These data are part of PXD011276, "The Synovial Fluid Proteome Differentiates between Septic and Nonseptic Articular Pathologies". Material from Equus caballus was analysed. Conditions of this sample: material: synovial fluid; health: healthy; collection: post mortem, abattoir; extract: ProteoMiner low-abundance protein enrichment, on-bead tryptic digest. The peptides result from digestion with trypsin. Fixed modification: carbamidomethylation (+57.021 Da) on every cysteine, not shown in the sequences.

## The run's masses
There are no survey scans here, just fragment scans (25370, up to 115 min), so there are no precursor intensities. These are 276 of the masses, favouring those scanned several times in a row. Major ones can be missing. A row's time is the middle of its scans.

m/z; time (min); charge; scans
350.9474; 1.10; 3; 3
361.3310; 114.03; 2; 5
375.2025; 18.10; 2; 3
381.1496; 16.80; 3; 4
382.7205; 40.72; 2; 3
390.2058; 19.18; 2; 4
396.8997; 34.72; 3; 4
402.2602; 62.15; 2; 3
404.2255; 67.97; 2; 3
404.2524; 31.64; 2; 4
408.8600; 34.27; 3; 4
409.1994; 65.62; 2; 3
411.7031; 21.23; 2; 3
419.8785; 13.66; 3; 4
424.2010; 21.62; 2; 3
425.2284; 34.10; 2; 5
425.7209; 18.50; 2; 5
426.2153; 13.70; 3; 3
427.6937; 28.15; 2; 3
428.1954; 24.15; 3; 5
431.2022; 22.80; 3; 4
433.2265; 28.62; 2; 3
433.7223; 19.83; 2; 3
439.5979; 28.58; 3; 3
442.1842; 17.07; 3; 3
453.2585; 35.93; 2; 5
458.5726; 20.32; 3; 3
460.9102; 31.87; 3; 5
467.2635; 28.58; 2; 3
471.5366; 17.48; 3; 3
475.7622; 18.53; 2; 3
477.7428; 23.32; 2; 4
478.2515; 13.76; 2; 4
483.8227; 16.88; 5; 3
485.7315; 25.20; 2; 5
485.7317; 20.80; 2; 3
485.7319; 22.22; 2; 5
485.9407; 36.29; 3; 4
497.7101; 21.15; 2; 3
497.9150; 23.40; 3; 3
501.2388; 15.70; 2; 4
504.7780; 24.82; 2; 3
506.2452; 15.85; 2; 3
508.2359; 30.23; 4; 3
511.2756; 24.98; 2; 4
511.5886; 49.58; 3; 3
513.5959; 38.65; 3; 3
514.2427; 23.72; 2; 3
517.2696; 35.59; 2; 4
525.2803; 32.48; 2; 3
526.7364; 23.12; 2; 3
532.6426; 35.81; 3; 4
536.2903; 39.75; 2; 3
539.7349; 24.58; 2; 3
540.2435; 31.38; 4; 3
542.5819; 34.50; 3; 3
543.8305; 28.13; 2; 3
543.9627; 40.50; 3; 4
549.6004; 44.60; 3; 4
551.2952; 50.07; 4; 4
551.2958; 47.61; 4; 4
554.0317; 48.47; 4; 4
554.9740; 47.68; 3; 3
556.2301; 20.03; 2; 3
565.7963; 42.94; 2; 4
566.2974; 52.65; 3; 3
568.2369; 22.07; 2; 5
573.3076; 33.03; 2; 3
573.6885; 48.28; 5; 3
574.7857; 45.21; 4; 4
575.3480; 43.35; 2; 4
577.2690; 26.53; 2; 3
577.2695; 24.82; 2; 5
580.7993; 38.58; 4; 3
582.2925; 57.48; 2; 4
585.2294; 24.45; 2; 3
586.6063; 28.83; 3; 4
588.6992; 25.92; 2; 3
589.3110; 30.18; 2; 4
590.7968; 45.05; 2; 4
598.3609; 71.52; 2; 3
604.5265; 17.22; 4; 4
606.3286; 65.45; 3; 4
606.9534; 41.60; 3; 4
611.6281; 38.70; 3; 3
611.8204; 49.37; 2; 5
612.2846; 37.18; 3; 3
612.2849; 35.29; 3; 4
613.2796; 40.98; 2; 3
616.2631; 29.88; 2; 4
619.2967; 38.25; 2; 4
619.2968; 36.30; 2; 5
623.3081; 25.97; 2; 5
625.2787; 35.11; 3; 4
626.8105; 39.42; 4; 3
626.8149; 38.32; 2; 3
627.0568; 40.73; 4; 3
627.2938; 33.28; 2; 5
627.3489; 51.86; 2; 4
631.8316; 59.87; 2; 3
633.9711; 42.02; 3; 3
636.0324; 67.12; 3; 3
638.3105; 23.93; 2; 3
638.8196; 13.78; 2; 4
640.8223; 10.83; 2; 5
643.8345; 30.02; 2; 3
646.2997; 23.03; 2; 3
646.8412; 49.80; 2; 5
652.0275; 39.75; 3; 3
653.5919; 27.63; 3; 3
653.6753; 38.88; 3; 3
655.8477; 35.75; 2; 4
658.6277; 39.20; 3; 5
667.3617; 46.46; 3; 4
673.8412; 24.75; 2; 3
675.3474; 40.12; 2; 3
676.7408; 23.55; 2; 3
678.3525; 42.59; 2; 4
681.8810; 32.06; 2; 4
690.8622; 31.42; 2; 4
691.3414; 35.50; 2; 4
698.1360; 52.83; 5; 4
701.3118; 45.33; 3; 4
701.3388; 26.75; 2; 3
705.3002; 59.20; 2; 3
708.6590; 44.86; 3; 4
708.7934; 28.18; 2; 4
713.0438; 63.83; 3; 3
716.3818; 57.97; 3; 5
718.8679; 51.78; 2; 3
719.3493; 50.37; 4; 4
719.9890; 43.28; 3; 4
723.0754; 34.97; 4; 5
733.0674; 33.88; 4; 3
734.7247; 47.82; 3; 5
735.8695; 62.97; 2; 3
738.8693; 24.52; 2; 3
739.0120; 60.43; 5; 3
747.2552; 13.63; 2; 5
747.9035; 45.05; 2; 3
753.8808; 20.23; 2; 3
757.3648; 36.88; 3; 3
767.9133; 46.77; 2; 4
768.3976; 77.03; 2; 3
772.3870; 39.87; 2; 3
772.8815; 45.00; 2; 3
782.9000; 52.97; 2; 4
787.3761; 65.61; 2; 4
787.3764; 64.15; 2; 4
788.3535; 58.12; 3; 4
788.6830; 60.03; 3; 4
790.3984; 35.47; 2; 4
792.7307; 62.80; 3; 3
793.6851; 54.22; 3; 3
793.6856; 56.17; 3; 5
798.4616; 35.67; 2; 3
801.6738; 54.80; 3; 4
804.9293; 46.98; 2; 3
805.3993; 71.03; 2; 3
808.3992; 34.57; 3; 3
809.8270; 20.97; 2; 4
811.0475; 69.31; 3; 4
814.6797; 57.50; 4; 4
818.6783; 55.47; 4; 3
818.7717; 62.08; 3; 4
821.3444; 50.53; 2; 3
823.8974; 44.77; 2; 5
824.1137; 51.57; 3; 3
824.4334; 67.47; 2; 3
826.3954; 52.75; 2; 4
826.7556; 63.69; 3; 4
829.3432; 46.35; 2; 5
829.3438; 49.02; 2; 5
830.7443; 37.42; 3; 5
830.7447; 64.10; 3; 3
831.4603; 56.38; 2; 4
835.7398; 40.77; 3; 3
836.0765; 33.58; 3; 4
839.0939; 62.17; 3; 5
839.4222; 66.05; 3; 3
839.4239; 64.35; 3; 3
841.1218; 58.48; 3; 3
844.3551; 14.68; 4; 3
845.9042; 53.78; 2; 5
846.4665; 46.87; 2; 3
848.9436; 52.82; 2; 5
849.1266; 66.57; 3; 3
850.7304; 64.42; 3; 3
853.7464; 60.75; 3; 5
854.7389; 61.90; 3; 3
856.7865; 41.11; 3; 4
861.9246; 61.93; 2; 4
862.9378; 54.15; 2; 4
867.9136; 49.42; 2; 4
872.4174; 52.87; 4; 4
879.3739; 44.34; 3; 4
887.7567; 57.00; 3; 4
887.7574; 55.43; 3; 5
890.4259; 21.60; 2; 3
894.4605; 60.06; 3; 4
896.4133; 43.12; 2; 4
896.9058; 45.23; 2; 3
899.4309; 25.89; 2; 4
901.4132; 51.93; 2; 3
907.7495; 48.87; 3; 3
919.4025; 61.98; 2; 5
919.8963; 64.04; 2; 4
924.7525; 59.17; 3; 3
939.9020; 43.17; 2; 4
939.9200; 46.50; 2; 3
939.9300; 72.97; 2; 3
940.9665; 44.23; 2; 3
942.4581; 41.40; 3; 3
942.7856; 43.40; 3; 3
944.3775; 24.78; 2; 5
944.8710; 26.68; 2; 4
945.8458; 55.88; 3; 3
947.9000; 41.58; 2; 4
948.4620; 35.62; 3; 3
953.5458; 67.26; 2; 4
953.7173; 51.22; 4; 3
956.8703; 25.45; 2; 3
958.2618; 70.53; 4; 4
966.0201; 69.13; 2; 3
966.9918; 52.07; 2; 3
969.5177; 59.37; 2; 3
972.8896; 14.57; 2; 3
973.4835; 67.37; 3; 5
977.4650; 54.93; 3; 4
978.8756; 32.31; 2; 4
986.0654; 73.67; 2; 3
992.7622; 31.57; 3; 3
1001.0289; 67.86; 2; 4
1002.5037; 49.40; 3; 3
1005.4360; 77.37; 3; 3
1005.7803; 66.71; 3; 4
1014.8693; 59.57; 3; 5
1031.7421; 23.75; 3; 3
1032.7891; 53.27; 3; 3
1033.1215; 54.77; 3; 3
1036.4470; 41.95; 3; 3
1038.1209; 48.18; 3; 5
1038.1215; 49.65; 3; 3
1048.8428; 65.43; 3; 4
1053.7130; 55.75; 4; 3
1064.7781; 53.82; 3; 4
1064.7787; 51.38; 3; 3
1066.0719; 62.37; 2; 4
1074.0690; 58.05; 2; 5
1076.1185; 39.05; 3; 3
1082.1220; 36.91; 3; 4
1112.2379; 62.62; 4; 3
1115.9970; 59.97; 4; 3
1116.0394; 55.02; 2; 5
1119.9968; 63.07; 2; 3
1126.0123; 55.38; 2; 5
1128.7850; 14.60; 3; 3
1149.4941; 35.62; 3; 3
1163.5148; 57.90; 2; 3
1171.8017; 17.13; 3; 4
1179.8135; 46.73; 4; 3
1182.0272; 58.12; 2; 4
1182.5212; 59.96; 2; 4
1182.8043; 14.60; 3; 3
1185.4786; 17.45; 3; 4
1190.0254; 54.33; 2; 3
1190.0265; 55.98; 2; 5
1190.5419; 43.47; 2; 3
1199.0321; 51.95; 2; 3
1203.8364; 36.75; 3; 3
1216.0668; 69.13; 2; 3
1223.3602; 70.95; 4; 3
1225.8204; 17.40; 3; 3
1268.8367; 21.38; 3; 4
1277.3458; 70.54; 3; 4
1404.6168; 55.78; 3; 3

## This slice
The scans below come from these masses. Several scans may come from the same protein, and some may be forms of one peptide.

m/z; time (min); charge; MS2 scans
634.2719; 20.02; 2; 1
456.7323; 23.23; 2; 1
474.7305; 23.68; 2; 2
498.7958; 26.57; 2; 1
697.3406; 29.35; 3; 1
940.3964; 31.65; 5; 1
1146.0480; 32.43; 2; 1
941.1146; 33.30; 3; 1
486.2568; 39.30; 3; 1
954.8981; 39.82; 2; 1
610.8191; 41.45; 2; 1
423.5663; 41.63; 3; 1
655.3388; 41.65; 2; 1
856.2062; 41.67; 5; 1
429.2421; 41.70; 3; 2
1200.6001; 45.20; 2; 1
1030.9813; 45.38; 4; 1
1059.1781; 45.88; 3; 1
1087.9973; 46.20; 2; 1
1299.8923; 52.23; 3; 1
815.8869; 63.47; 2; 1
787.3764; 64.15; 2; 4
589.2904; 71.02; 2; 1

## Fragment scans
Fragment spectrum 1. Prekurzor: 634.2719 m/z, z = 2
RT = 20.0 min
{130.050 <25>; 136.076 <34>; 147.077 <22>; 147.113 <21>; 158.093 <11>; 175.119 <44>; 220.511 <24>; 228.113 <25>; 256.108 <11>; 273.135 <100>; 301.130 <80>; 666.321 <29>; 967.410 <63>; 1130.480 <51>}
Peak assignments: y_1 at 175.119 | y_5 at 666.321 | y_8 at 967.410 | y_9 at 1130.480 | b_2 at 301.130 | y_1-NH3 at 158.093 | a_2 at 273.135 | imm Y at 136.076
Rank 1: HYGEDSEQFR (prob. 90%)

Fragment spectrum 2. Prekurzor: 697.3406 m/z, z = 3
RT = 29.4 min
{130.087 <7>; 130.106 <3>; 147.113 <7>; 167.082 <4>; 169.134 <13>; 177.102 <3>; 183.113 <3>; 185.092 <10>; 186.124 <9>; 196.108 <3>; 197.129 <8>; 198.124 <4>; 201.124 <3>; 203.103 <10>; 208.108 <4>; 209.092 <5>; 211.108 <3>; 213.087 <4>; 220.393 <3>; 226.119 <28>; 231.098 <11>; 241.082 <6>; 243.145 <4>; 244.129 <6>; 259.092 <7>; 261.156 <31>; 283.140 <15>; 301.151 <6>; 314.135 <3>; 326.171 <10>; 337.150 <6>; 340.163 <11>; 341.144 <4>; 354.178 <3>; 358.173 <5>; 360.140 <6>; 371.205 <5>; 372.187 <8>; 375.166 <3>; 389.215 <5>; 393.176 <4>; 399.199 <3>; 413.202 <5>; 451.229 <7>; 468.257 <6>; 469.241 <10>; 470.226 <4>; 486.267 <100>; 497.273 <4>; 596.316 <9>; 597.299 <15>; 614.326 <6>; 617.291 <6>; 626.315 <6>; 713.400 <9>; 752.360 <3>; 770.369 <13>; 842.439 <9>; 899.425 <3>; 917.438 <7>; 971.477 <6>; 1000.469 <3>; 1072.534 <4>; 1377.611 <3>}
Peak assignments: y_1 at 147.113 | y_2 at 261.156 | y_3 at 389.215 | y_4 at 486.267 | y_5 at 614.326 | y_6 at 713.400 | y_7 at 842.439 | y_8 at 971.477 | y_9 at 1072.534 | b_3 at 301.151 | b_5 at 497.273 | b_6 at 626.315 | b_8 at 770.369 | b_9 at 917.438 | b_13 at 1377.611 | y_1-NH3 at 130.087 | y_2-H2O at 243.145 | y_2-NH3 at 244.129 | y_3-H2O at 371.205 | y_3-NH3 at 372.187 | y_4-H2O at 468.257 | y_4-NH3 at 469.241 | y_5-NH3 at 597.299 | b_3-H2O at 283.140 | b_8-H2O at 752.360 | b_9-H2O at 899.425 | b_10-H2O at 1000.469 | internal-PV-CO at 169.134 | internal-TT-H2O at 185.092 | internal-GK at 186.124 | internal-PV at 197.129 | internal-QP-CO at 198.124 | internal-TT at 203.103 | internal-TE-H2O at 213.087 | internal-QP at 226.119 | internal-TE at 231.098 | internal-EE-H2O at 241.082 | internal-EE at 259.092 | internal-PVE at 326.171 | internal-PQN at 340.163 | internal-QPQ at 354.178 | internal-TEE at 360.140 | internal-SGFT at 393.176 | internal-PVES at 413.202 | internal-PVESG at 470.226 | internal-PVESGF at 617.291
Rank 1: DGKPVESGFTTEEVQPQNK (prob. 99%)

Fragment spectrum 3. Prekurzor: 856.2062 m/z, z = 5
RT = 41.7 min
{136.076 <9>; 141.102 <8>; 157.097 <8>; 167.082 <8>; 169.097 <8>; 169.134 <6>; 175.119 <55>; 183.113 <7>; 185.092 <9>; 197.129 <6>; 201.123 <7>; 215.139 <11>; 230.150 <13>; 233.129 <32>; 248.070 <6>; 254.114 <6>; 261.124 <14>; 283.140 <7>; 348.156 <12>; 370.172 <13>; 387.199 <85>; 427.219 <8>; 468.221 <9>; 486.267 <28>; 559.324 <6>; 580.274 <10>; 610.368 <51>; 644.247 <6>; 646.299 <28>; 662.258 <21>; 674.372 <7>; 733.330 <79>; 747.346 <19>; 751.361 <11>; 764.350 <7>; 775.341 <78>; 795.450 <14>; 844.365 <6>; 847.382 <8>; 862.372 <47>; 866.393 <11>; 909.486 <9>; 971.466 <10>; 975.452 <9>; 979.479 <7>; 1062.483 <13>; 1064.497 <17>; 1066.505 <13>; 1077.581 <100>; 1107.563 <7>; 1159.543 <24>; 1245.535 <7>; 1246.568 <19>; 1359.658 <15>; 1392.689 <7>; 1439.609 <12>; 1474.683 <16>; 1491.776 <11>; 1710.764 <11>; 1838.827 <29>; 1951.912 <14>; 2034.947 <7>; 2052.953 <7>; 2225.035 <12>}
Peak assignments: y_1 at 175.119 | y_3 at 387.199 | y_4 at 486.267 | y_5 at 646.299 | y_6 at 733.330 | y_7 at 862.372 | y_8 at 975.452 | y_9 at 1062.483 | y_10 at 1159.543 | y_10(2+) at 580.274 | y_11 at 1246.568 | y_12 at 1359.658 | y_13 at 1474.683 | y_19(2+) at 1064.497 | y_20 at 2225.035 | b_5 at 662.258 | b_6 at 775.341 | b_8 at 971.466 | b_11 at 1245.535 | b_13 at 1439.609 | b_16 at 1710.764 | b_17 at 1838.827 | b_18 at 1951.912 | b_19 at 2052.953 | y_3-NH3 at 370.172 | y_7-H2O at 844.365 | b_5-H2O at 644.247 | b_16-NH3(2+) at 847.382 | b_19-H2O at 2034.947 | b_20-H2O(2+) at 1066.505 | a_6 at 747.346 | internal-GV at 157.097 | internal-SP-H2O at 167.082 | internal-PV-CO at 169.134 | internal-SI-H2O at 183.113 | internal-SP at 185.092 | internal-PV at 197.129 | internal-SI at 201.123 | internal-LT at 215.139 | internal-TK at 230.150 | internal-PY-CO at 233.129 | internal-CS at 248.070 | internal-PY at 261.124 | internal-PYS at 348.156 | internal-PSLE at 427.219 | imm Y at 136.076
Rank 1: REECSIPVCGGHGVTAQLTPYSSSTKN(deam)LSPSLESCVPDR (prob. 90%)

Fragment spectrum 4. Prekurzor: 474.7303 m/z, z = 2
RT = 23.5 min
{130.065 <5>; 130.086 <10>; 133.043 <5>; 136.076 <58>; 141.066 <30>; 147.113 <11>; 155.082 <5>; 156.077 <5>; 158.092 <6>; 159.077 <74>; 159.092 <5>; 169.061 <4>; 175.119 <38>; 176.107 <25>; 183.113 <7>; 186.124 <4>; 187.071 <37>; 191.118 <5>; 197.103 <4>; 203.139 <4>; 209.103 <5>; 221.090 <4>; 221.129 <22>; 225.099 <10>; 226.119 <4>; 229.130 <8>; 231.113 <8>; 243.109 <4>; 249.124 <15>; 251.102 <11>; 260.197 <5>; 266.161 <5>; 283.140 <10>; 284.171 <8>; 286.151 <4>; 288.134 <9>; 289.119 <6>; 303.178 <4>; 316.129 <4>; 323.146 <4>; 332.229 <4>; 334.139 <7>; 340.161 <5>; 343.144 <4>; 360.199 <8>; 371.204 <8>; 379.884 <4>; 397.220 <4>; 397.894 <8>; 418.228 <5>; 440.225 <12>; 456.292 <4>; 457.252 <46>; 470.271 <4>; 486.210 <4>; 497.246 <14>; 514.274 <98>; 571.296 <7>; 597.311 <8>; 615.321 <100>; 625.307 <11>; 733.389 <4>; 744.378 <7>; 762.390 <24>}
Peak assignments: y_1 at 175.119 | y_2 at 303.178 | y_3 at 360.199 | y_4 at 457.252 | y_4(2+) at 229.130 | y_5 at 514.274 | y_6 at 615.321 | y_7 at 762.390 | b_2 at 187.071 | b_3 at 334.139 | y_1-NH3 at 158.092 | y_2-NH3 at 286.151 | y_4-NH3 at 440.225 | y_5-NH3 at 497.246 | y_6-H2O at 597.311 | y_7-H2O at 744.378 | b_2-H2O at 169.061 | b_3-H2O at 316.129 | a_2 at 159.077 | internal-GP at 155.082 | internal-FT-CO at 221.129 | internal-FT-H2O at 231.113 | internal-FT at 249.124 | internal-PGQ at 283.140 | internal-GPGQ at 340.161
Rank 1: DAFTGPGQR (prob. 99%)

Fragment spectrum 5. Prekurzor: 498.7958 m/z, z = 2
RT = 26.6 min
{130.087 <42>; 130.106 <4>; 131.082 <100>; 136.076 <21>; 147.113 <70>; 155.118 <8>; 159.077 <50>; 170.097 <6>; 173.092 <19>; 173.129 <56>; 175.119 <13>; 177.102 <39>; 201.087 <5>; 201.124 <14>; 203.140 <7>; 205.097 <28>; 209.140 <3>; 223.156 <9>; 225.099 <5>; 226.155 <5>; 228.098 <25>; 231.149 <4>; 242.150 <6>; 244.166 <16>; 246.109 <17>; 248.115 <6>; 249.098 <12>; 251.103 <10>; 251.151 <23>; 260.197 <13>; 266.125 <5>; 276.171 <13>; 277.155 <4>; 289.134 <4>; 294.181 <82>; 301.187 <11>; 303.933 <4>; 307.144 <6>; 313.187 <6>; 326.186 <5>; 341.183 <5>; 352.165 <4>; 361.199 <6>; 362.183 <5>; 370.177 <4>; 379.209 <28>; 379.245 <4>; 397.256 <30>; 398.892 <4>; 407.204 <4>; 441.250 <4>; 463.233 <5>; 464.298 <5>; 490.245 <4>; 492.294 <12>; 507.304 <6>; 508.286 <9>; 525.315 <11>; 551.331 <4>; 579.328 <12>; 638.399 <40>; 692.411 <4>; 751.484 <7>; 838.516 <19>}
Peak assignments: y_1 at 147.113 | y_2 at 260.197 | y_3 at 397.256 | y_4 at 525.315 | y_5 at 638.399 | y_6 at 751.484 | y_7 at 838.516 | b_2 at 159.077 | b_3 at 246.109 | y_1-NH3 at 130.087 | y_3-H2O at 379.245 | y_4-H2O at 507.304 | y_4-NH3 at 508.286 | b_3-H2O at 228.098 | b_4-H2O at 341.183 | a_2 at 131.082 | internal-SI-CO at 173.129 | internal-SI at 201.124 | internal-HL-CO at 223.156 | internal-LQ at 242.150 | internal-HL at 251.151 | internal-QH at 266.125 | internal-LQH at 379.209 | internal-ILQH at 492.294
Rank 1: SASILQHLK (prob. 99%)

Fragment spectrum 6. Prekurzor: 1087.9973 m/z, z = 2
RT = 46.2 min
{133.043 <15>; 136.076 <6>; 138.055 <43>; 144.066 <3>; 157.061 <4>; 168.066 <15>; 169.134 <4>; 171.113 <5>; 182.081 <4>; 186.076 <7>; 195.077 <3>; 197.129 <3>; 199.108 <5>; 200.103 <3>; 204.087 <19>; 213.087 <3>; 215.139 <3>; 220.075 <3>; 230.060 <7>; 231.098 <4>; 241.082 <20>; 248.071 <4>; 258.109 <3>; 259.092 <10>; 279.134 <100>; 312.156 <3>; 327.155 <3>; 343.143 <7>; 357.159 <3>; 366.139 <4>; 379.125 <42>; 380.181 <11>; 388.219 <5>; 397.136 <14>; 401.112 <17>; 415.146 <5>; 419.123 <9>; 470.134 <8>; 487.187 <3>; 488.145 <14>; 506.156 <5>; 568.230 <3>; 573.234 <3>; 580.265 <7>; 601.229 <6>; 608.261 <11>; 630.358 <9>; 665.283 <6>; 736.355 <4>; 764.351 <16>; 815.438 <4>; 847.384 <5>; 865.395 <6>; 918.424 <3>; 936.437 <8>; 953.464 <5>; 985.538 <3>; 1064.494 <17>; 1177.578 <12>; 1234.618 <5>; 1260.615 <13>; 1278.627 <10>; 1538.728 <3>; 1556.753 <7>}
Peak assignments: y_1 at 182.081 | y_2 at 279.134 | y_3 at 380.181 | y_15 at 1556.753 | b_2 at 259.092 | b_3 at 419.123 | b_4 at 506.156 | b_2-H2O at 241.082 | b_3-H2O at 401.112 | b_4-H2O at 488.145 | b_5-H2O at 601.229 | a_2 at 231.098 | internal-PVC at 357.159 | internal-PVCGGH at 608.261 | imm C(cam) at 133.043 | imm Y at 136.076
Rank 1: EECSIPVCGGHGVTAQLTPY (prob. 90%)

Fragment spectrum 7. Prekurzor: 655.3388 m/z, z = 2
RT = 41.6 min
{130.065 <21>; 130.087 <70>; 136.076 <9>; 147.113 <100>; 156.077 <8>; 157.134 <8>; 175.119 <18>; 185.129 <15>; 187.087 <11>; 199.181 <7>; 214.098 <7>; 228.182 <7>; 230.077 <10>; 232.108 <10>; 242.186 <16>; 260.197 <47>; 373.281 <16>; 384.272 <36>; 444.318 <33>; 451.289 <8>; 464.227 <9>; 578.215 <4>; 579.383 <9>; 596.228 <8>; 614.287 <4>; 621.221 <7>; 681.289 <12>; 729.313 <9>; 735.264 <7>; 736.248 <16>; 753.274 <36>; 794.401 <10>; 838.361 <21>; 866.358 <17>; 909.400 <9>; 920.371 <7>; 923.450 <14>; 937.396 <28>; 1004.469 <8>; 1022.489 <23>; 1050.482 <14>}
Peak assignments: y_1 at 147.113 | y_2 at 260.197 | y_3 at 373.281 | y_4 at 444.318 | b_2 at 230.077 | b_5 at 614.287 | b_6 at 753.274 | b_7 at 866.358 | b_8 at 937.396 | b_9 at 1050.482 | y_1-NH3 at 130.087 | y_2-H2O at 242.186 | b_6-H2O at 735.264 | b_6-NH3 at 736.248 | b_8-NH3 at 920.371 | a_7 at 838.361 | a_8 at 909.400 | a_9 at 1022.489 | internal-IA-CO at 157.134 | internal-IA at 185.129
Rank 1: DNLDRDIALLK and an aluminium ion in place of three protons (+23.958 Da), position not fixed by the fragments (prob. 90%)

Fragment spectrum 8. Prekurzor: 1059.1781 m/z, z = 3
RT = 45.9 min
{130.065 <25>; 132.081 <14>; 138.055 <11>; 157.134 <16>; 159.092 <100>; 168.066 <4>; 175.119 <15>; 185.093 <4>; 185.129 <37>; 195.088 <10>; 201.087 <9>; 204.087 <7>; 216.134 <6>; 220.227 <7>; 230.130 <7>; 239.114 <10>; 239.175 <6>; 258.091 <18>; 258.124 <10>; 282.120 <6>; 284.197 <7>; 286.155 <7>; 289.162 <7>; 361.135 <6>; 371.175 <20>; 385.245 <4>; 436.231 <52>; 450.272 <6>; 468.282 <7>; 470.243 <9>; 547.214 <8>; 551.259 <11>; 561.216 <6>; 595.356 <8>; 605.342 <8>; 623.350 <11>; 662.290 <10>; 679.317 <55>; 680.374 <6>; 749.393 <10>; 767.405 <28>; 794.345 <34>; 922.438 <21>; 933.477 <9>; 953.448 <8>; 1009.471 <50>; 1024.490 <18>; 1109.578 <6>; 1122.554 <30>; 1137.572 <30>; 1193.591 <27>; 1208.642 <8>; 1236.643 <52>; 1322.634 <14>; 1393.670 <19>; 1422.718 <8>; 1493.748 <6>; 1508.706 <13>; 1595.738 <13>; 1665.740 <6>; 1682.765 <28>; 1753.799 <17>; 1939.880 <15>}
Peak assignments: y_1 at 175.119 | y_2 at 289.162 | y_3 at 436.231 | y_4 at 551.259 | y_5 at 679.317 | y_6 at 794.345 | y_7 at 922.438 | y_8 at 1009.471 | y_9 at 1122.554 | y_10 at 1193.591 | y_11 at 1322.634 | y_12 at 1393.670 | y_13 at 1508.706 | y_14 at 1595.738 | y_15 at 1682.765 | y_16 at 1753.799 | y_17 at 1939.880 | b_2 at 185.129 | b_3 at 284.197 | b_4 at 385.245 | b_6 at 623.350 | b_7 at 680.374 | b_8 at 767.405 | b_10 at 1024.490 | b_11 at 1137.572 | b_12 at 1236.643 | b_13 at 1422.718 | b_14 at 1493.748 | y_5-NH3 at 662.290 | y_15-NH3 at 1665.740 | b_5-H2O at 468.282 | b_6-H2O at 605.342 | b_8-H2O at 749.393 | a_2 at 157.134 | a_6 at 595.356 | a_11 at 1109.578 | a_12 at 1208.642 | internal-SP at 185.093 | internal-HG at 195.088 | internal-AE at 201.087 | internal-SK at 216.134 | internal-WA-CO at 230.130 | internal-TH at 239.114 | internal-PC at 258.091 | internal-WA at 258.124 | internal-HGS at 282.120 | internal-VW at 286.155 | internal-ASSD at 361.135 | internal-PCL at 371.175 | internal-PCLV at 470.243 | imm W at 159.092
Rank 1: LAVTTHGSPCLVWASSDAEALSKDQDFNR (prob. 99%)

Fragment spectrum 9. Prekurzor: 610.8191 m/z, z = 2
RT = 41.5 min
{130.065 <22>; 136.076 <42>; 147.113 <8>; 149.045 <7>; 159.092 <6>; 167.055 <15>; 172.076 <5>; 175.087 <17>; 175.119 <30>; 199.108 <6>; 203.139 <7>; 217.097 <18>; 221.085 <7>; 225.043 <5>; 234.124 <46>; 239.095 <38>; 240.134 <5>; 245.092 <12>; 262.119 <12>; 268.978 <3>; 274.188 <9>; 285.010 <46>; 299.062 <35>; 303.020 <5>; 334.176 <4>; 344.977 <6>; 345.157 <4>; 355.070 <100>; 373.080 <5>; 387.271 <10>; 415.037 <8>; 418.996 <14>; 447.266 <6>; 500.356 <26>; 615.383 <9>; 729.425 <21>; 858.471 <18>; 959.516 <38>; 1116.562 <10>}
Peak assignments: y_1 at 175.119 | y_2 at 274.188 | y_3 at 387.271 | y_4 at 500.356 | y_5 at 615.383 | y_6 at 729.425 | y_7 at 858.471 | y_8 at 959.516 | b_2 at 262.119 | b_2-NH3 at 245.092 | b_3-H2O at 345.157 | a_2 at 234.124
Rank 1: NFTENDLLVR (prob. 99%)

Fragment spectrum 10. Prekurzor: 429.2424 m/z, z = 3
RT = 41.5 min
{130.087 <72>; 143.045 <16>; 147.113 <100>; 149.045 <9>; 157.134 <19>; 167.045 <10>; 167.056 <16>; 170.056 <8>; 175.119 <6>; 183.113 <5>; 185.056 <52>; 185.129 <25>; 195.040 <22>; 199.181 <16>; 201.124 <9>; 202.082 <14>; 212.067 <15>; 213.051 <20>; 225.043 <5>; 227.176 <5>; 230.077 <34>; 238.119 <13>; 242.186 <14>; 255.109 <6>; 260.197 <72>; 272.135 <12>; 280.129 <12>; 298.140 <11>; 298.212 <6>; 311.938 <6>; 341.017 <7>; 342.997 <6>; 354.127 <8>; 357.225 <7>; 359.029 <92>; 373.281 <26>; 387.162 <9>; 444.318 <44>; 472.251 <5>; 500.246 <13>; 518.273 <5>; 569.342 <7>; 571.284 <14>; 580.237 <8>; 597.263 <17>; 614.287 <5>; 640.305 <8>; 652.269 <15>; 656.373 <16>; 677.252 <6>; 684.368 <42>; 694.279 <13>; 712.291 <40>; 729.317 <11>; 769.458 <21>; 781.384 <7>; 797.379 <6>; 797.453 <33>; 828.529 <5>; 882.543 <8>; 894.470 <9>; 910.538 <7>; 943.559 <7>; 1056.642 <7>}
Against scan 7, the neutral mass is about 23.96 Da lighter. Recurring here: scan 7's b_2, b_5, y_1, y_2, y_3 and y_4. Shifted by that mass: that scan's b_6 to 729.317.
Peak assignments: y_1 at 147.113 | y_2 at 260.197 | y_3 at 373.281 | y_4 at 444.318 | y_7 at 828.529 | y_8 at 943.559 | y_9 at 1056.642 | b_2 at 230.077 | b_5 at 614.287 | b_6 at 729.317 | y_1-NH3 at 130.087 | y_2-H2O at 242.186 | b_2-H2O at 212.067 | b_2-NH3 at 213.051 | b_5-NH3 at 597.263 | b_6-NH3 at 712.291 | a_2 at 202.082 | internal-IA-CO at 157.134 | internal-IA at 185.129 | internal-LL-CO at 199.181 | internal-LL at 227.176 | internal-DR at 272.135 | internal-IAL at 298.212 | internal-DRD at 387.162 | internal-LDRD at 500.246
Rank 1: DNLDRDIALLK (prob. 99%)

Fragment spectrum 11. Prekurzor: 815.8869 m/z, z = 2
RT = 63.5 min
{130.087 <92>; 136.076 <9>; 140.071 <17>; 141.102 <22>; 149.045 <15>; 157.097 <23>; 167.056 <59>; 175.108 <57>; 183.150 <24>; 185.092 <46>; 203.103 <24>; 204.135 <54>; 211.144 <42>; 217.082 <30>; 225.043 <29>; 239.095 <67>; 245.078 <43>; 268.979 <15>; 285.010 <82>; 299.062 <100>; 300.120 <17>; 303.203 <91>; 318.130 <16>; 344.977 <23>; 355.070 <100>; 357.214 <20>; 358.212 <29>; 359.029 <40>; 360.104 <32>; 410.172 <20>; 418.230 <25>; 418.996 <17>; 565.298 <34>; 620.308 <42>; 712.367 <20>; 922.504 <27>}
Peak assignments: no assignments
Rank 1: none found

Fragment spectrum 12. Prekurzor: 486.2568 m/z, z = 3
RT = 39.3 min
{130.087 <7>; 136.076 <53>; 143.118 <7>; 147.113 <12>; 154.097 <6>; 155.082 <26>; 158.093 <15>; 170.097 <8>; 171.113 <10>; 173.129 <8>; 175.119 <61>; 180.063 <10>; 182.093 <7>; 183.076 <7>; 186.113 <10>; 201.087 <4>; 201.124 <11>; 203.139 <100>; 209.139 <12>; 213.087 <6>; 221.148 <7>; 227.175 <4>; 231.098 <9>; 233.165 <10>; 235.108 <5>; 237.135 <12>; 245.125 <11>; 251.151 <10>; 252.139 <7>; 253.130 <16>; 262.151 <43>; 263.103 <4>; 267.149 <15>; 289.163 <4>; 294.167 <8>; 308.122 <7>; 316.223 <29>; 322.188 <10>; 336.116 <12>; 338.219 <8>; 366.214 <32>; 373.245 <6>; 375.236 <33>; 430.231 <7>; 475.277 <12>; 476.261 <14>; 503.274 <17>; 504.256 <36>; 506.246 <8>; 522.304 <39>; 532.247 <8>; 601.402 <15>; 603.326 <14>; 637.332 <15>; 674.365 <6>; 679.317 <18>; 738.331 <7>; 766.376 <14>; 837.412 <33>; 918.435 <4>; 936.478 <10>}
Peak assignments: y_1 at 175.119 | y_2 at 262.151 | y_3 at 375.236 | y_4 at 522.304 | y_5 at 637.332 | y_6 at 766.376 | y_7 at 837.412 | y_8 at 936.478 | y_1-NH3 at 158.093 | y_2-NH3 at 245.125 | b_2-H2O at 182.093 | b_2-NH3 at 183.076 | b_3-H2O at 253.130 | b_4-H2O at 366.214 | b_5-H2O at 503.274 | b_5-NH3 at 504.256 | b_5-H2O(2+) at 252.139 | b_6-NH3 at 603.326 | b_7-NH3 at 674.365 | b_9-NH3 at 918.435 | internal-VA-CO at 143.118 | internal-VA at 171.113 | internal-IS-CO at 173.129 | internal-AE at 201.087 | internal-IS at 201.124 | internal-HV-CO at 209.139 | internal-DF-CO at 235.108 | internal-HV at 237.135 | internal-LH at 251.151 | internal-DF at 263.103 | internal-ALH at 322.188
Rank 1: QAALHVAEDFISR (prob. 99%)

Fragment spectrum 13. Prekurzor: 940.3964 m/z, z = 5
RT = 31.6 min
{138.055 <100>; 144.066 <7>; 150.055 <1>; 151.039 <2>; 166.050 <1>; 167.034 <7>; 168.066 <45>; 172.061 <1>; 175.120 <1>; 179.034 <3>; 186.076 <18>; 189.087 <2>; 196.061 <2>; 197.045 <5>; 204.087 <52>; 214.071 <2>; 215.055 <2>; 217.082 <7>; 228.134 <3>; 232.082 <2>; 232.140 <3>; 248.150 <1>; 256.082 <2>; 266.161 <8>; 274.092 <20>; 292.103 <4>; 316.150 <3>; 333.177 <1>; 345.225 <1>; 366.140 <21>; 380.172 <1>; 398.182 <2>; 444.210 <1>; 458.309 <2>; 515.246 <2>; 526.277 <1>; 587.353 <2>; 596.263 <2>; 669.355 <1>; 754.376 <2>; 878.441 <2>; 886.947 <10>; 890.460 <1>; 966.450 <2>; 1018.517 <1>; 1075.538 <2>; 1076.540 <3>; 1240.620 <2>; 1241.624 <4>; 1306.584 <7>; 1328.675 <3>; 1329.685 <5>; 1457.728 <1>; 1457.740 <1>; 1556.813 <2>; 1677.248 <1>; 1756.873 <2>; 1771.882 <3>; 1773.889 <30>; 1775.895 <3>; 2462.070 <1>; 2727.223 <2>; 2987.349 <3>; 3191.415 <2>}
Peak assignments: no assignments
Rank 1: none found

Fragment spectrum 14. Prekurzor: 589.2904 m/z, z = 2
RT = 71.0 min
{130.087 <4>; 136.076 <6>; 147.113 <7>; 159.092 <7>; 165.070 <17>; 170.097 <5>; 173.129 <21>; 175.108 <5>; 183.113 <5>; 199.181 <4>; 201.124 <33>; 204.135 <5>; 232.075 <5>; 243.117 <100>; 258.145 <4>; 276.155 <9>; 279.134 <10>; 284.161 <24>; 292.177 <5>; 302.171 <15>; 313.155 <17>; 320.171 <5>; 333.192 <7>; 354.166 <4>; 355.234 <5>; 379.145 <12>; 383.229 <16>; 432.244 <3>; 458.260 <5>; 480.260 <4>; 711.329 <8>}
Peak assignments: y_1 at 147.113 | y_2 at 333.192 | y_3 at 480.260 | y_4(2+) at 276.155 | y_5 at 711.329 | b_3 at 354.166 | y_1-NH3 at 130.087 | imm W at 159.092
Rank 1: (pyro)-QELICAFWK (prob. 90%)

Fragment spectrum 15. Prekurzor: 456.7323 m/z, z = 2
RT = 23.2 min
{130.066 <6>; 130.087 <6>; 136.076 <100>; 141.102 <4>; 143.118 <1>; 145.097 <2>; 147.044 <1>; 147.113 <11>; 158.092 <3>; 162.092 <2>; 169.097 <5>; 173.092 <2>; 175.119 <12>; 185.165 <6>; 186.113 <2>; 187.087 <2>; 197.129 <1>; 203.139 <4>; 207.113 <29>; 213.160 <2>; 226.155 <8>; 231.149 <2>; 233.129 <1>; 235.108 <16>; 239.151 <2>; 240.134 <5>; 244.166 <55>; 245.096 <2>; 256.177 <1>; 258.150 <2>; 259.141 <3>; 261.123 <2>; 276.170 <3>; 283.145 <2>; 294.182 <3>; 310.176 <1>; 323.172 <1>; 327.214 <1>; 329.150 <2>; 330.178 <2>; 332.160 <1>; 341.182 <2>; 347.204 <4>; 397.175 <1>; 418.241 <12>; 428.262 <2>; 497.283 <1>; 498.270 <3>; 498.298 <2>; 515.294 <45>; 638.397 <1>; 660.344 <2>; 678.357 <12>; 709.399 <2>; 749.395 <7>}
Peak assignments: y_1 at 175.119 | y_2 at 276.170 | y_3 at 347.204 | y_4 at 418.241 | y_5 at 515.294 | y_5(2+) at 258.150 | y_6 at 678.357 | y_7 at 749.395 | b_2 at 235.108 | y_1-NH3 at 158.092 | y_2-NH3 at 259.141 | y_3-NH3 at 330.178 | y_5-H2O at 497.283 | y_5-NH3 at 498.270 | y_6-H2O at 660.344 | a_2 at 207.113 | internal-PA-CO at 141.102 | internal-AT-CO at 145.097 | internal-PA at 169.097 | internal-AT at 173.092 | internal-YP-CO at 233.129 | internal-PAA at 240.134 | internal-YP at 261.123 | internal-AYP at 332.160 | internal-PAAT at 341.182 | imm Y at 136.076
Rank 1: YAYPAATR (prob. 99%)

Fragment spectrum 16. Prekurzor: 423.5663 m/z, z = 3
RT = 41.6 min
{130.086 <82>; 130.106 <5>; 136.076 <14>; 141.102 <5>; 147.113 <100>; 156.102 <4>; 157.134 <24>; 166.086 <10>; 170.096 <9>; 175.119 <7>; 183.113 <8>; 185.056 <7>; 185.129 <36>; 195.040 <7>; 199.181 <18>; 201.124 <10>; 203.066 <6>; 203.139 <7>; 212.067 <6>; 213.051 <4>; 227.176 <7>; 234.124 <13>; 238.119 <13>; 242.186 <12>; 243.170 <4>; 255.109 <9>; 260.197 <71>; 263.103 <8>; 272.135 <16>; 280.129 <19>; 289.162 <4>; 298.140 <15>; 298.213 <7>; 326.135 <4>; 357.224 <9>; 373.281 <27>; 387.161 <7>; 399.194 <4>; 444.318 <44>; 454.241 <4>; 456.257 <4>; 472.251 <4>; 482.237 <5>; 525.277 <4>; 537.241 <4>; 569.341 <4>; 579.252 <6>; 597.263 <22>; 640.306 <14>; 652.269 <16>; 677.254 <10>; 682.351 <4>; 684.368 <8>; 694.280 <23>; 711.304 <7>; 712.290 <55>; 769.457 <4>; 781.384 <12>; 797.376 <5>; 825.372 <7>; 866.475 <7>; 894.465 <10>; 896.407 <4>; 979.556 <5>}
Relative to scan 10, the neutral mass is about 17.03 Da lighter. Shared peaks include that scan's y_1, y_2, y_3 and y_4. Moved by the same mass: scan 10's b_2 to 213.051, b_5 to 597.263, b_6 to 712.290.
Peak assignments: y_1 at 147.113 | y_2 at 260.197 | y_3 at 373.281 | y_4 at 444.318 | b_2 at 213.051 | b_3 at 326.135 | b_5 at 597.263 | b_6 at 712.290 | b_7 at 825.372 | b_8 at 896.407 | y_1-NH3 at 130.086 | y_2-H2O at 242.186 | y_2-NH3 at 243.170 | b_2-H2O at 195.040 | b_5-H2O at 579.252 | b_6-H2O at 694.280 | a_2 at 185.056 | a_3 at 298.140 | a_7 at 797.376 | internal-IA-CO at 157.134 | internal-IA at 185.129 | internal-LL-CO at 199.181 | internal-LL at 227.176 | internal-DR at 272.135 | internal-IAL at 298.213 | internal-DRD at 387.161 | internal-RDIA at 456.257 | internal-N(-nh3)LDR at 482.237
Rank 1: DN(-nh3)LDRDIALLK (prob. 65%)

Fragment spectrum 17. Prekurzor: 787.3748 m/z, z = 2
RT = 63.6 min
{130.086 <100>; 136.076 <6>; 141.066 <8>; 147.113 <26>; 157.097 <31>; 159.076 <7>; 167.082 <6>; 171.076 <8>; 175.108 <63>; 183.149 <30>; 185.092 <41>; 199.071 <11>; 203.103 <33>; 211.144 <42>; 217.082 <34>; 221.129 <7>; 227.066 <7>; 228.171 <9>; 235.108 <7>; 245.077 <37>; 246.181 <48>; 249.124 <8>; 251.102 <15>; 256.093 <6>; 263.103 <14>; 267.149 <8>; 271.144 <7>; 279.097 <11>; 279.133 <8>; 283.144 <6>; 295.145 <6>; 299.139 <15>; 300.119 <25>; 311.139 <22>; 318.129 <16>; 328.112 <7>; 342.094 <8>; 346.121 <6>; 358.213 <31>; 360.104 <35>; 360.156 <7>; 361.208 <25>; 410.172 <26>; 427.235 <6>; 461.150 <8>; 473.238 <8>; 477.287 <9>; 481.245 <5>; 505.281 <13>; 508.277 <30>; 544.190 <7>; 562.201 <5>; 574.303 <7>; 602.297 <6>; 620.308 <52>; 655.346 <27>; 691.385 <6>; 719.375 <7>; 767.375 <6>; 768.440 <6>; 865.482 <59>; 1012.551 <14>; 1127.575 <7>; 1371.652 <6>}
Peak assignments: y_1 at 147.113 | y_2 at 246.181 | y_3 at 361.208 | y_4 at 508.277 | y_5 at 655.346 | y_7 at 865.482 | y_8 at 1012.551 | y_9 at 1127.575 | y_11 at 1371.652 | b_2 at 203.103 | b_3 at 318.129 | b_5 at 562.201 | y_1-NH3 at 130.086 | y_2-H2O at 228.171 | b_2-H2O at 185.092 | b_3-H2O at 300.119 | b_5-H2O at 544.190 | a_2 at 175.108 | internal-PL-CO at 183.149 | internal-TD-H2O at 199.071 | internal-PL at 211.144 | internal-TD at 217.082 | internal-DE-H2O at 227.066 | internal-DF-CO at 235.108 | internal-DE at 245.077 | internal-DF at 263.103 | internal-FF-CO at 267.149 | internal-FF at 295.145 | internal-DED-H2O at 342.094 | internal-FPL at 358.213 | internal-DED at 360.104 | internal-DFP at 360.156 | internal-FFD at 410.172 | internal-TDED at 461.150 | internal-DFPL at 473.238 | internal-FPLF at 505.281 | internal-PLFFD at 620.308 | internal-PLFFDV at 719.375
Rank 1: TTDEDFPLFFDVK (prob. 99%)

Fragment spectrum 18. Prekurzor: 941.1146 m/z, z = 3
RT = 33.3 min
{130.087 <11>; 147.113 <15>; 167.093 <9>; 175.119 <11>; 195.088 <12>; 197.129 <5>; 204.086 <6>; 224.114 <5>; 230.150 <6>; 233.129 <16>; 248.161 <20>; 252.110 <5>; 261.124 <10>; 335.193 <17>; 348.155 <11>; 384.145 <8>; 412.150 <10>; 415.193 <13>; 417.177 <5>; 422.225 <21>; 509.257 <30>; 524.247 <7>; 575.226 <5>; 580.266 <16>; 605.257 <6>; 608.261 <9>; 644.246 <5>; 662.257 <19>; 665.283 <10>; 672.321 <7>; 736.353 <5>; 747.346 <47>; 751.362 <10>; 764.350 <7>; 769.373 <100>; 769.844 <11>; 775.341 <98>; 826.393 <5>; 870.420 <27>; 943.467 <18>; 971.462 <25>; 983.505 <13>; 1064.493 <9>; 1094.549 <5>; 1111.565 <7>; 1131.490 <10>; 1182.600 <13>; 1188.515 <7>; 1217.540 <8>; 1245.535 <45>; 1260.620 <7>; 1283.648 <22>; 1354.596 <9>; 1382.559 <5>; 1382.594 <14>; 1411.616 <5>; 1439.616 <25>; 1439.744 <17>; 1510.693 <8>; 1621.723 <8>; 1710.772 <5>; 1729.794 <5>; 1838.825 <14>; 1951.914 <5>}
Relative to scan 3, this peptide measures about 1455.67 Da lighter. The peaks in common include that scan's b_5, b_6, b_8, b_11, b_13, b_16, b_17 and b_18. Shifted by that mass: that scan's y_20 to 769.373 (y_7 here).
Peak assignments: y_1 at 147.113 | y_2 at 248.161 | y_3 at 335.193 | y_4 at 422.225 | y_5 at 509.257 | y_6 at 672.321 | y_7 at 769.373 | y_8 at 870.420 | y_9 at 983.505 | y_10 at 1111.565 | y_11 at 1182.600 | y_12 at 1283.648 | y_14 at 1439.744 | b_3 at 415.193 | b_4 at 575.226 | b_5 at 662.257 | b_6 at 775.341 | b_8 at 971.462 | b_9 at 1131.490 | b_10 at 1188.515 | b_11 at 1245.535 | b_12 at 1382.594 | b_13 at 1439.616 | b_14(2+) at 769.844 | b_16 at 1710.772 | b_17 at 1838.825 | b_18 at 1951.914 | y_1-NH3 at 130.087 | y_2-H2O at 230.150 | y_7-H2O at 751.362 | b_5-H2O at 644.246 | b_15-H2O at 1621.723 | a_6 at 747.346 | a_8 at 943.467 | a_11 at 1217.540 | a_12 at 1354.596 | a_13 at 1411.616 | internal-GH-CO at 167.093 | internal-GH at 195.088 | internal-PV at 197.129 | internal-PY-CO at 233.129 | internal-GGH at 252.110 | internal-PY at 261.124 | internal-PYS at 348.155 | internal-PVCGGH at 608.261
Rank 1: REECSIPVCGGHGVTAQLTPYSSSTK (prob. 99%)

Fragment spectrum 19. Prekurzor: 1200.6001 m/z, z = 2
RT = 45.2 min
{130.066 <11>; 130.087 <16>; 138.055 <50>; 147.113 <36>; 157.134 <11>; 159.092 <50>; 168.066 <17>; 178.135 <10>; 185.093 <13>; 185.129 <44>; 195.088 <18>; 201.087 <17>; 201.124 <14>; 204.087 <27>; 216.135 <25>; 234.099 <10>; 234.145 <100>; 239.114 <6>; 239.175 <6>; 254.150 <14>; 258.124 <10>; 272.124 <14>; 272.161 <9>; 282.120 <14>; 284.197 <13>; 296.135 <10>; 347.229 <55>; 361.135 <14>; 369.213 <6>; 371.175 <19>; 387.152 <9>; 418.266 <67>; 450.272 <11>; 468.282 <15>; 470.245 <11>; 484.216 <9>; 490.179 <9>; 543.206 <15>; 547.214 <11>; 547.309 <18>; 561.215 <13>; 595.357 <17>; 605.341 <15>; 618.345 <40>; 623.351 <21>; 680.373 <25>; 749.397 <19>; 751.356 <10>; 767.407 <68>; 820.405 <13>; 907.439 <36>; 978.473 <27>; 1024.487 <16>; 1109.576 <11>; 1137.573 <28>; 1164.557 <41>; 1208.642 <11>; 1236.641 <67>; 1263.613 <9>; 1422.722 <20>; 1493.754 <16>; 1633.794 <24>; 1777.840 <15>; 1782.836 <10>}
Compared with scan 8, this peptide measures about 775.33 Da lighter. The peaks in common include that scan's b_6, b_7, b_8, b_10, b_11, b_12, b_13 and b_14. Shifted by that mass: scan 8's y_7 to 147.113 (y_1 here), y_8 to 234.145 (y_2 here), y_9 to 347.229 (y_3 here), y_10 to 418.266 (y_4 here), y_11 to 547.309 (y_5 here).
Peak assignments: y_1 at 147.113 | y_2 at 234.145 | y_3 at 347.229 | y_4 at 418.266 | y_5 at 547.309 | y_6 at 618.345 | y_8 at 820.405 | y_9 at 907.439 | y_10 at 978.473 | y_11 at 1164.557 | y_12 at 1263.613 | y_15 at 1633.794 | y_17 at 1777.840 | b_2 at 185.129 | b_3 at 284.197 | b_6 at 623.351 | b_7 at 680.373 | b_8 at 767.407 | b_10 at 1024.487 | b_11 at 1137.573 | b_12 at 1236.641 | b_13 at 1422.722 | b_14 at 1493.754 | b_17 at 1782.836 | y_1-NH3 at 130.087 | y_2-H2O at 216.135 | b_5-H2O at 468.282 | b_6-H2O at 605.341 | b_8-H2O at 749.397 | a_2 at 157.134 | a_6 at 595.357 | a_11 at 1109.576 | a_12 at 1208.642 | internal-SP at 185.093 | internal-HG at 195.088 | internal-AE at 201.087 | internal-VT at 201.124 | internal-TH at 239.114 | internal-AVT-H2O at 254.150 | internal-WA at 258.124 | internal-AEA at 272.124 | internal-AVT at 272.161 | internal-HGS at 282.120 | internal-THG at 296.135 | internal-ASSD at 361.135 | internal-PCL at 371.175 | internal-DAEA at 387.152 | internal-PCLV at 470.245 | imm W at 159.092
Rank 1: LAVTTHGSPCLVWASSDAEALSK (prob. 99%)

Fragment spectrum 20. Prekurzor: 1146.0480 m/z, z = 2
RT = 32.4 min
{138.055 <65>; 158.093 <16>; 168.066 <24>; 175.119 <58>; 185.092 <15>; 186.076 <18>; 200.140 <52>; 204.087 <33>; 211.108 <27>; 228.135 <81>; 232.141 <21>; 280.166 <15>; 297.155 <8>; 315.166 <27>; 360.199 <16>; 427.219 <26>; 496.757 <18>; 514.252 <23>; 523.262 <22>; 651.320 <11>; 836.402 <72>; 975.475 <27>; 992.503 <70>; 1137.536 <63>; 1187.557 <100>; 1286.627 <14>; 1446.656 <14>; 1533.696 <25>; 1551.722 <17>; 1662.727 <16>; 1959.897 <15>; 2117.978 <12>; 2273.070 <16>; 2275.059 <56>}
Peak assignments: y_1 at 175.119 | y_2 at 232.141 | y_3 at 360.199 | y_4 at 523.262 | y_5 at 651.320 | y_7 at 836.402 | y_8 at 992.503 | b_2 at 228.135 | b_3 at 315.166 | y_1-NH3 at 158.093 | y_8-NH3 at 975.475 | y_10-NH3 at 1187.557 | y_11-NH3 at 1286.627 | y_12-NH3 at 1446.656 | y_13-NH3 at 1533.696 | y_14-NH3 at 1662.727 | y_17-NH3 at 1959.897 | b_2-NH3 at 211.108 | b_3-H2O at 297.155 | a_2 at 200.140 | prec-NH3(2+) at 1137.536 | internal-SP at 185.092 | internal-PSLE at 427.219 | internal-PSLES at 514.252
Rank 1: NLSPSLESCVPDRGQQYQGR (prob. 90%)

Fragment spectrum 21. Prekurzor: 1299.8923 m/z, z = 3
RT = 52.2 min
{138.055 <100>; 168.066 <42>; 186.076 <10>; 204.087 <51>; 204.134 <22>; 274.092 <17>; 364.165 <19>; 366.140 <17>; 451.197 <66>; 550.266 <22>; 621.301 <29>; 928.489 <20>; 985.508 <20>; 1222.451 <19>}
Peak assignments: y_2 at 204.134 | y_3 at 364.165 | y_4 at 451.197 | y_5 at 550.266 | y_6 at 621.301 | y_9 at 928.489 | y_10 at 985.508 | b_11 at 1222.451
Rank 1: CHSGFSSWSGEIITSPADSCDDINECGPPLAVSCGK (prob. 60%)

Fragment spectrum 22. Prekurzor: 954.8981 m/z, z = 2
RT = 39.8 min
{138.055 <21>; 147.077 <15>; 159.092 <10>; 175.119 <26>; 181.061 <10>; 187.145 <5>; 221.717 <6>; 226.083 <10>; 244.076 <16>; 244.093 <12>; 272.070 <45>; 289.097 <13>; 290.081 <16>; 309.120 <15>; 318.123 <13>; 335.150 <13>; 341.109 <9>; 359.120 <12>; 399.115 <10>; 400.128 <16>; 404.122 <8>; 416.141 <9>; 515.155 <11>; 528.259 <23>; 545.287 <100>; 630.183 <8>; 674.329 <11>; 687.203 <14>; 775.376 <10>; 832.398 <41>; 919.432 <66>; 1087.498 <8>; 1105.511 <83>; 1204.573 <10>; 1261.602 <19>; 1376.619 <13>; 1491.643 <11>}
Peak assignments: y_1 at 175.119 | y_2 at 335.150 | y_4 at 545.287 | y_5 at 674.329 | y_6 at 775.376 | y_7 at 832.398 | y_8 at 919.432 | y_9 at 1105.511 | y_10 at 1204.573 | y_11 at 1261.602 | y_12 at 1376.619 | y_13 at 1491.643 | b_2 at 290.081 | y_2-NH3 at 318.123 | y_4-NH3 at 528.259 | y_9-H2O at 1087.498 | b_2-H2O at 272.070 | b_3-H2O at 400.128 | b_4-H2O at 515.155 | b_5-H2O at 630.183 | b_6-H2O at 687.203 | internal-QD at 244.093 | internal-CQ at 289.097 | internal-QDD at 359.120 | internal-CQD at 404.122 | internal-QDDG at 416.141 | imm W at 159.092
Rank 1: ECQDDGVWSGTEPICR (prob. 99%)

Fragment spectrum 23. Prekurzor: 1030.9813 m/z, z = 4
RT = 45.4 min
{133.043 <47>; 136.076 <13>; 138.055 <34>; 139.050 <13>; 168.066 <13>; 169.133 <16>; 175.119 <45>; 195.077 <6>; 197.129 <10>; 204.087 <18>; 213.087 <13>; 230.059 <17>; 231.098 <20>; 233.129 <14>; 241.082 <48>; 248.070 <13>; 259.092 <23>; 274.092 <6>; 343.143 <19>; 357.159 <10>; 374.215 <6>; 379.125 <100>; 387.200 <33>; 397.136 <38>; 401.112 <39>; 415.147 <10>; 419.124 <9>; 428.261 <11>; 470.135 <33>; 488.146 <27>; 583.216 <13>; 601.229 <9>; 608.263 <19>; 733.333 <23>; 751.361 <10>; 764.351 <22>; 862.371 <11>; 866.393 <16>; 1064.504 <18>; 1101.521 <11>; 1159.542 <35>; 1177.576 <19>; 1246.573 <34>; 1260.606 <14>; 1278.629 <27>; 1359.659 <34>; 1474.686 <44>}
Relative to scan 3, the neutral mass is about 156.10 Da lighter. Recurring here: that scan's y_3, y_6, y_7, y_10, y_11, y_12, y_13 and y_19(2+).
Peak assignments: y_1 at 175.119 | y_3 at 387.200 | y_6 at 733.333 | y_7 at 862.371 | y_10 at 1159.542 | y_11 at 1246.573 | y_12 at 1359.659 | y_13 at 1474.686 | y_19(2+) at 1064.504 | b_2 at 259.092 | b_3 at 419.124 | b_2-H2O at 241.082 | b_3-H2O at 401.112 | b_4-H2O at 488.146 | b_5-H2O at 601.229 | a_2 at 231.098 | internal-PV-CO at 169.133 | internal-PV at 197.129 | internal-PD at 213.087 | internal-CS-H2O at 230.059 | internal-CS at 248.070 | internal-PVC at 357.159 | internal-PVCGGH at 608.263 | imm C(cam) at 133.043 | imm Y at 136.076
Rank 1: EECSIPVCGGHGVTAQLTPYSSSTKN(deam)LSPSLESCVPDR (prob. 85%)

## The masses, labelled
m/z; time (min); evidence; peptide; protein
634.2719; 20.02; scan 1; HYGEDSEQFR; ATP6AP2
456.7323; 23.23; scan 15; YAYPAATR; C3/C5 convertase (A0A3Q2HC43)
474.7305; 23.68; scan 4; DAFTGPGQR; IGHM
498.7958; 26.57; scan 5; SASILQHLK; Coagulation factor IX (F6RFT9)
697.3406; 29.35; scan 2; DGKPVESGFTTEEVQPQNK; IGHM
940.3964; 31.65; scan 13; unlabelled; -
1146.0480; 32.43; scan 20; NLSPSLESCVPDRGQQYQGR; Prothrombin (F7BFJ1)
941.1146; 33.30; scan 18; REECSIPVCGGHGVTAQLTPYSSSTK; Prothrombin (F7BFJ1)
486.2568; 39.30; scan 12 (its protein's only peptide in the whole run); QAALHVAEDFISR; CAPG (rests on one peptide)
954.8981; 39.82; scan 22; ECQDDGVWSGTEPICR; C3/C5 convertase (A0A3Q2HC43)
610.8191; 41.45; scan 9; NFTENDLLVR; Prothrombin (F7BFJ1)
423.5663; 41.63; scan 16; DN(-nh3)LDRDIALLK (uncertain); Prothrombin (F7BFJ1), if the peptide is right
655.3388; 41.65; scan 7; DNLDRDIALLK with an aluminium ion in place of three protons (+23.958 Da) (unlocalised); Prothrombin (F7BFJ1)
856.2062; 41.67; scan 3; REECSIPVCGGHGVTAQLTPYSSSTKN(deam)LSPSLESCVPDR; Prothrombin (F7BFJ1)
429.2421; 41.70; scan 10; DNLDRDIALLK; Prothrombin (F7BFJ1)
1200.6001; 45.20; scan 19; LAVTTHGSPCLVWASSDAEALSK; Prothrombin (F7BFJ1)
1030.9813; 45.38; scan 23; EECSIPVCGGHGVTAQLTPYSSSTKN(deam)LSPSLESCVPDR; Prothrombin (F7BFJ1)
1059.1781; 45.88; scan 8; LAVTTHGSPCLVWASSDAEALSKDQDFNR; Prothrombin (F7BFJ1)
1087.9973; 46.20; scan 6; EECSIPVCGGHGVTAQLTPY; Prothrombin (F7BFJ1)
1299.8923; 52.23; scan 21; CHSGFSSWSGEIITSPADSCDDINECGPPLAVSCGK (uncertain); ADGRE5, if the peptide is right
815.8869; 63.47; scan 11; unlabelled; -
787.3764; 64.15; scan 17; TTDEDFPLFFDVK; Prothrombin (F7BFJ1)
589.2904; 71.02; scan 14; (pyro)-QELICAFWK; ADGRE5

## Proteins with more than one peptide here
- Scans 2 and 4: 2 peptides of Ig mu chain C region (IGHM, A0A3Q2H908). These scans cover residues 247-255 and 278-296 of its 601 residues.
- Scans 3, 6, 7, 8, 9, 10, 17, 18, 19, 20 and 23: 10 peptides of Prothrombin (F2, F7BFJ1). These scans cover residues 179-253, 315-327, 416-425 and 457-467 of its 622 residues. Scan 16 may belong here too.
- Scans 15 and 22: 2 peptides of C3/C5 convertase (C2, A0A3Q2HC43). These scans cover residues 56-63 and 190-205 of its 327 residues.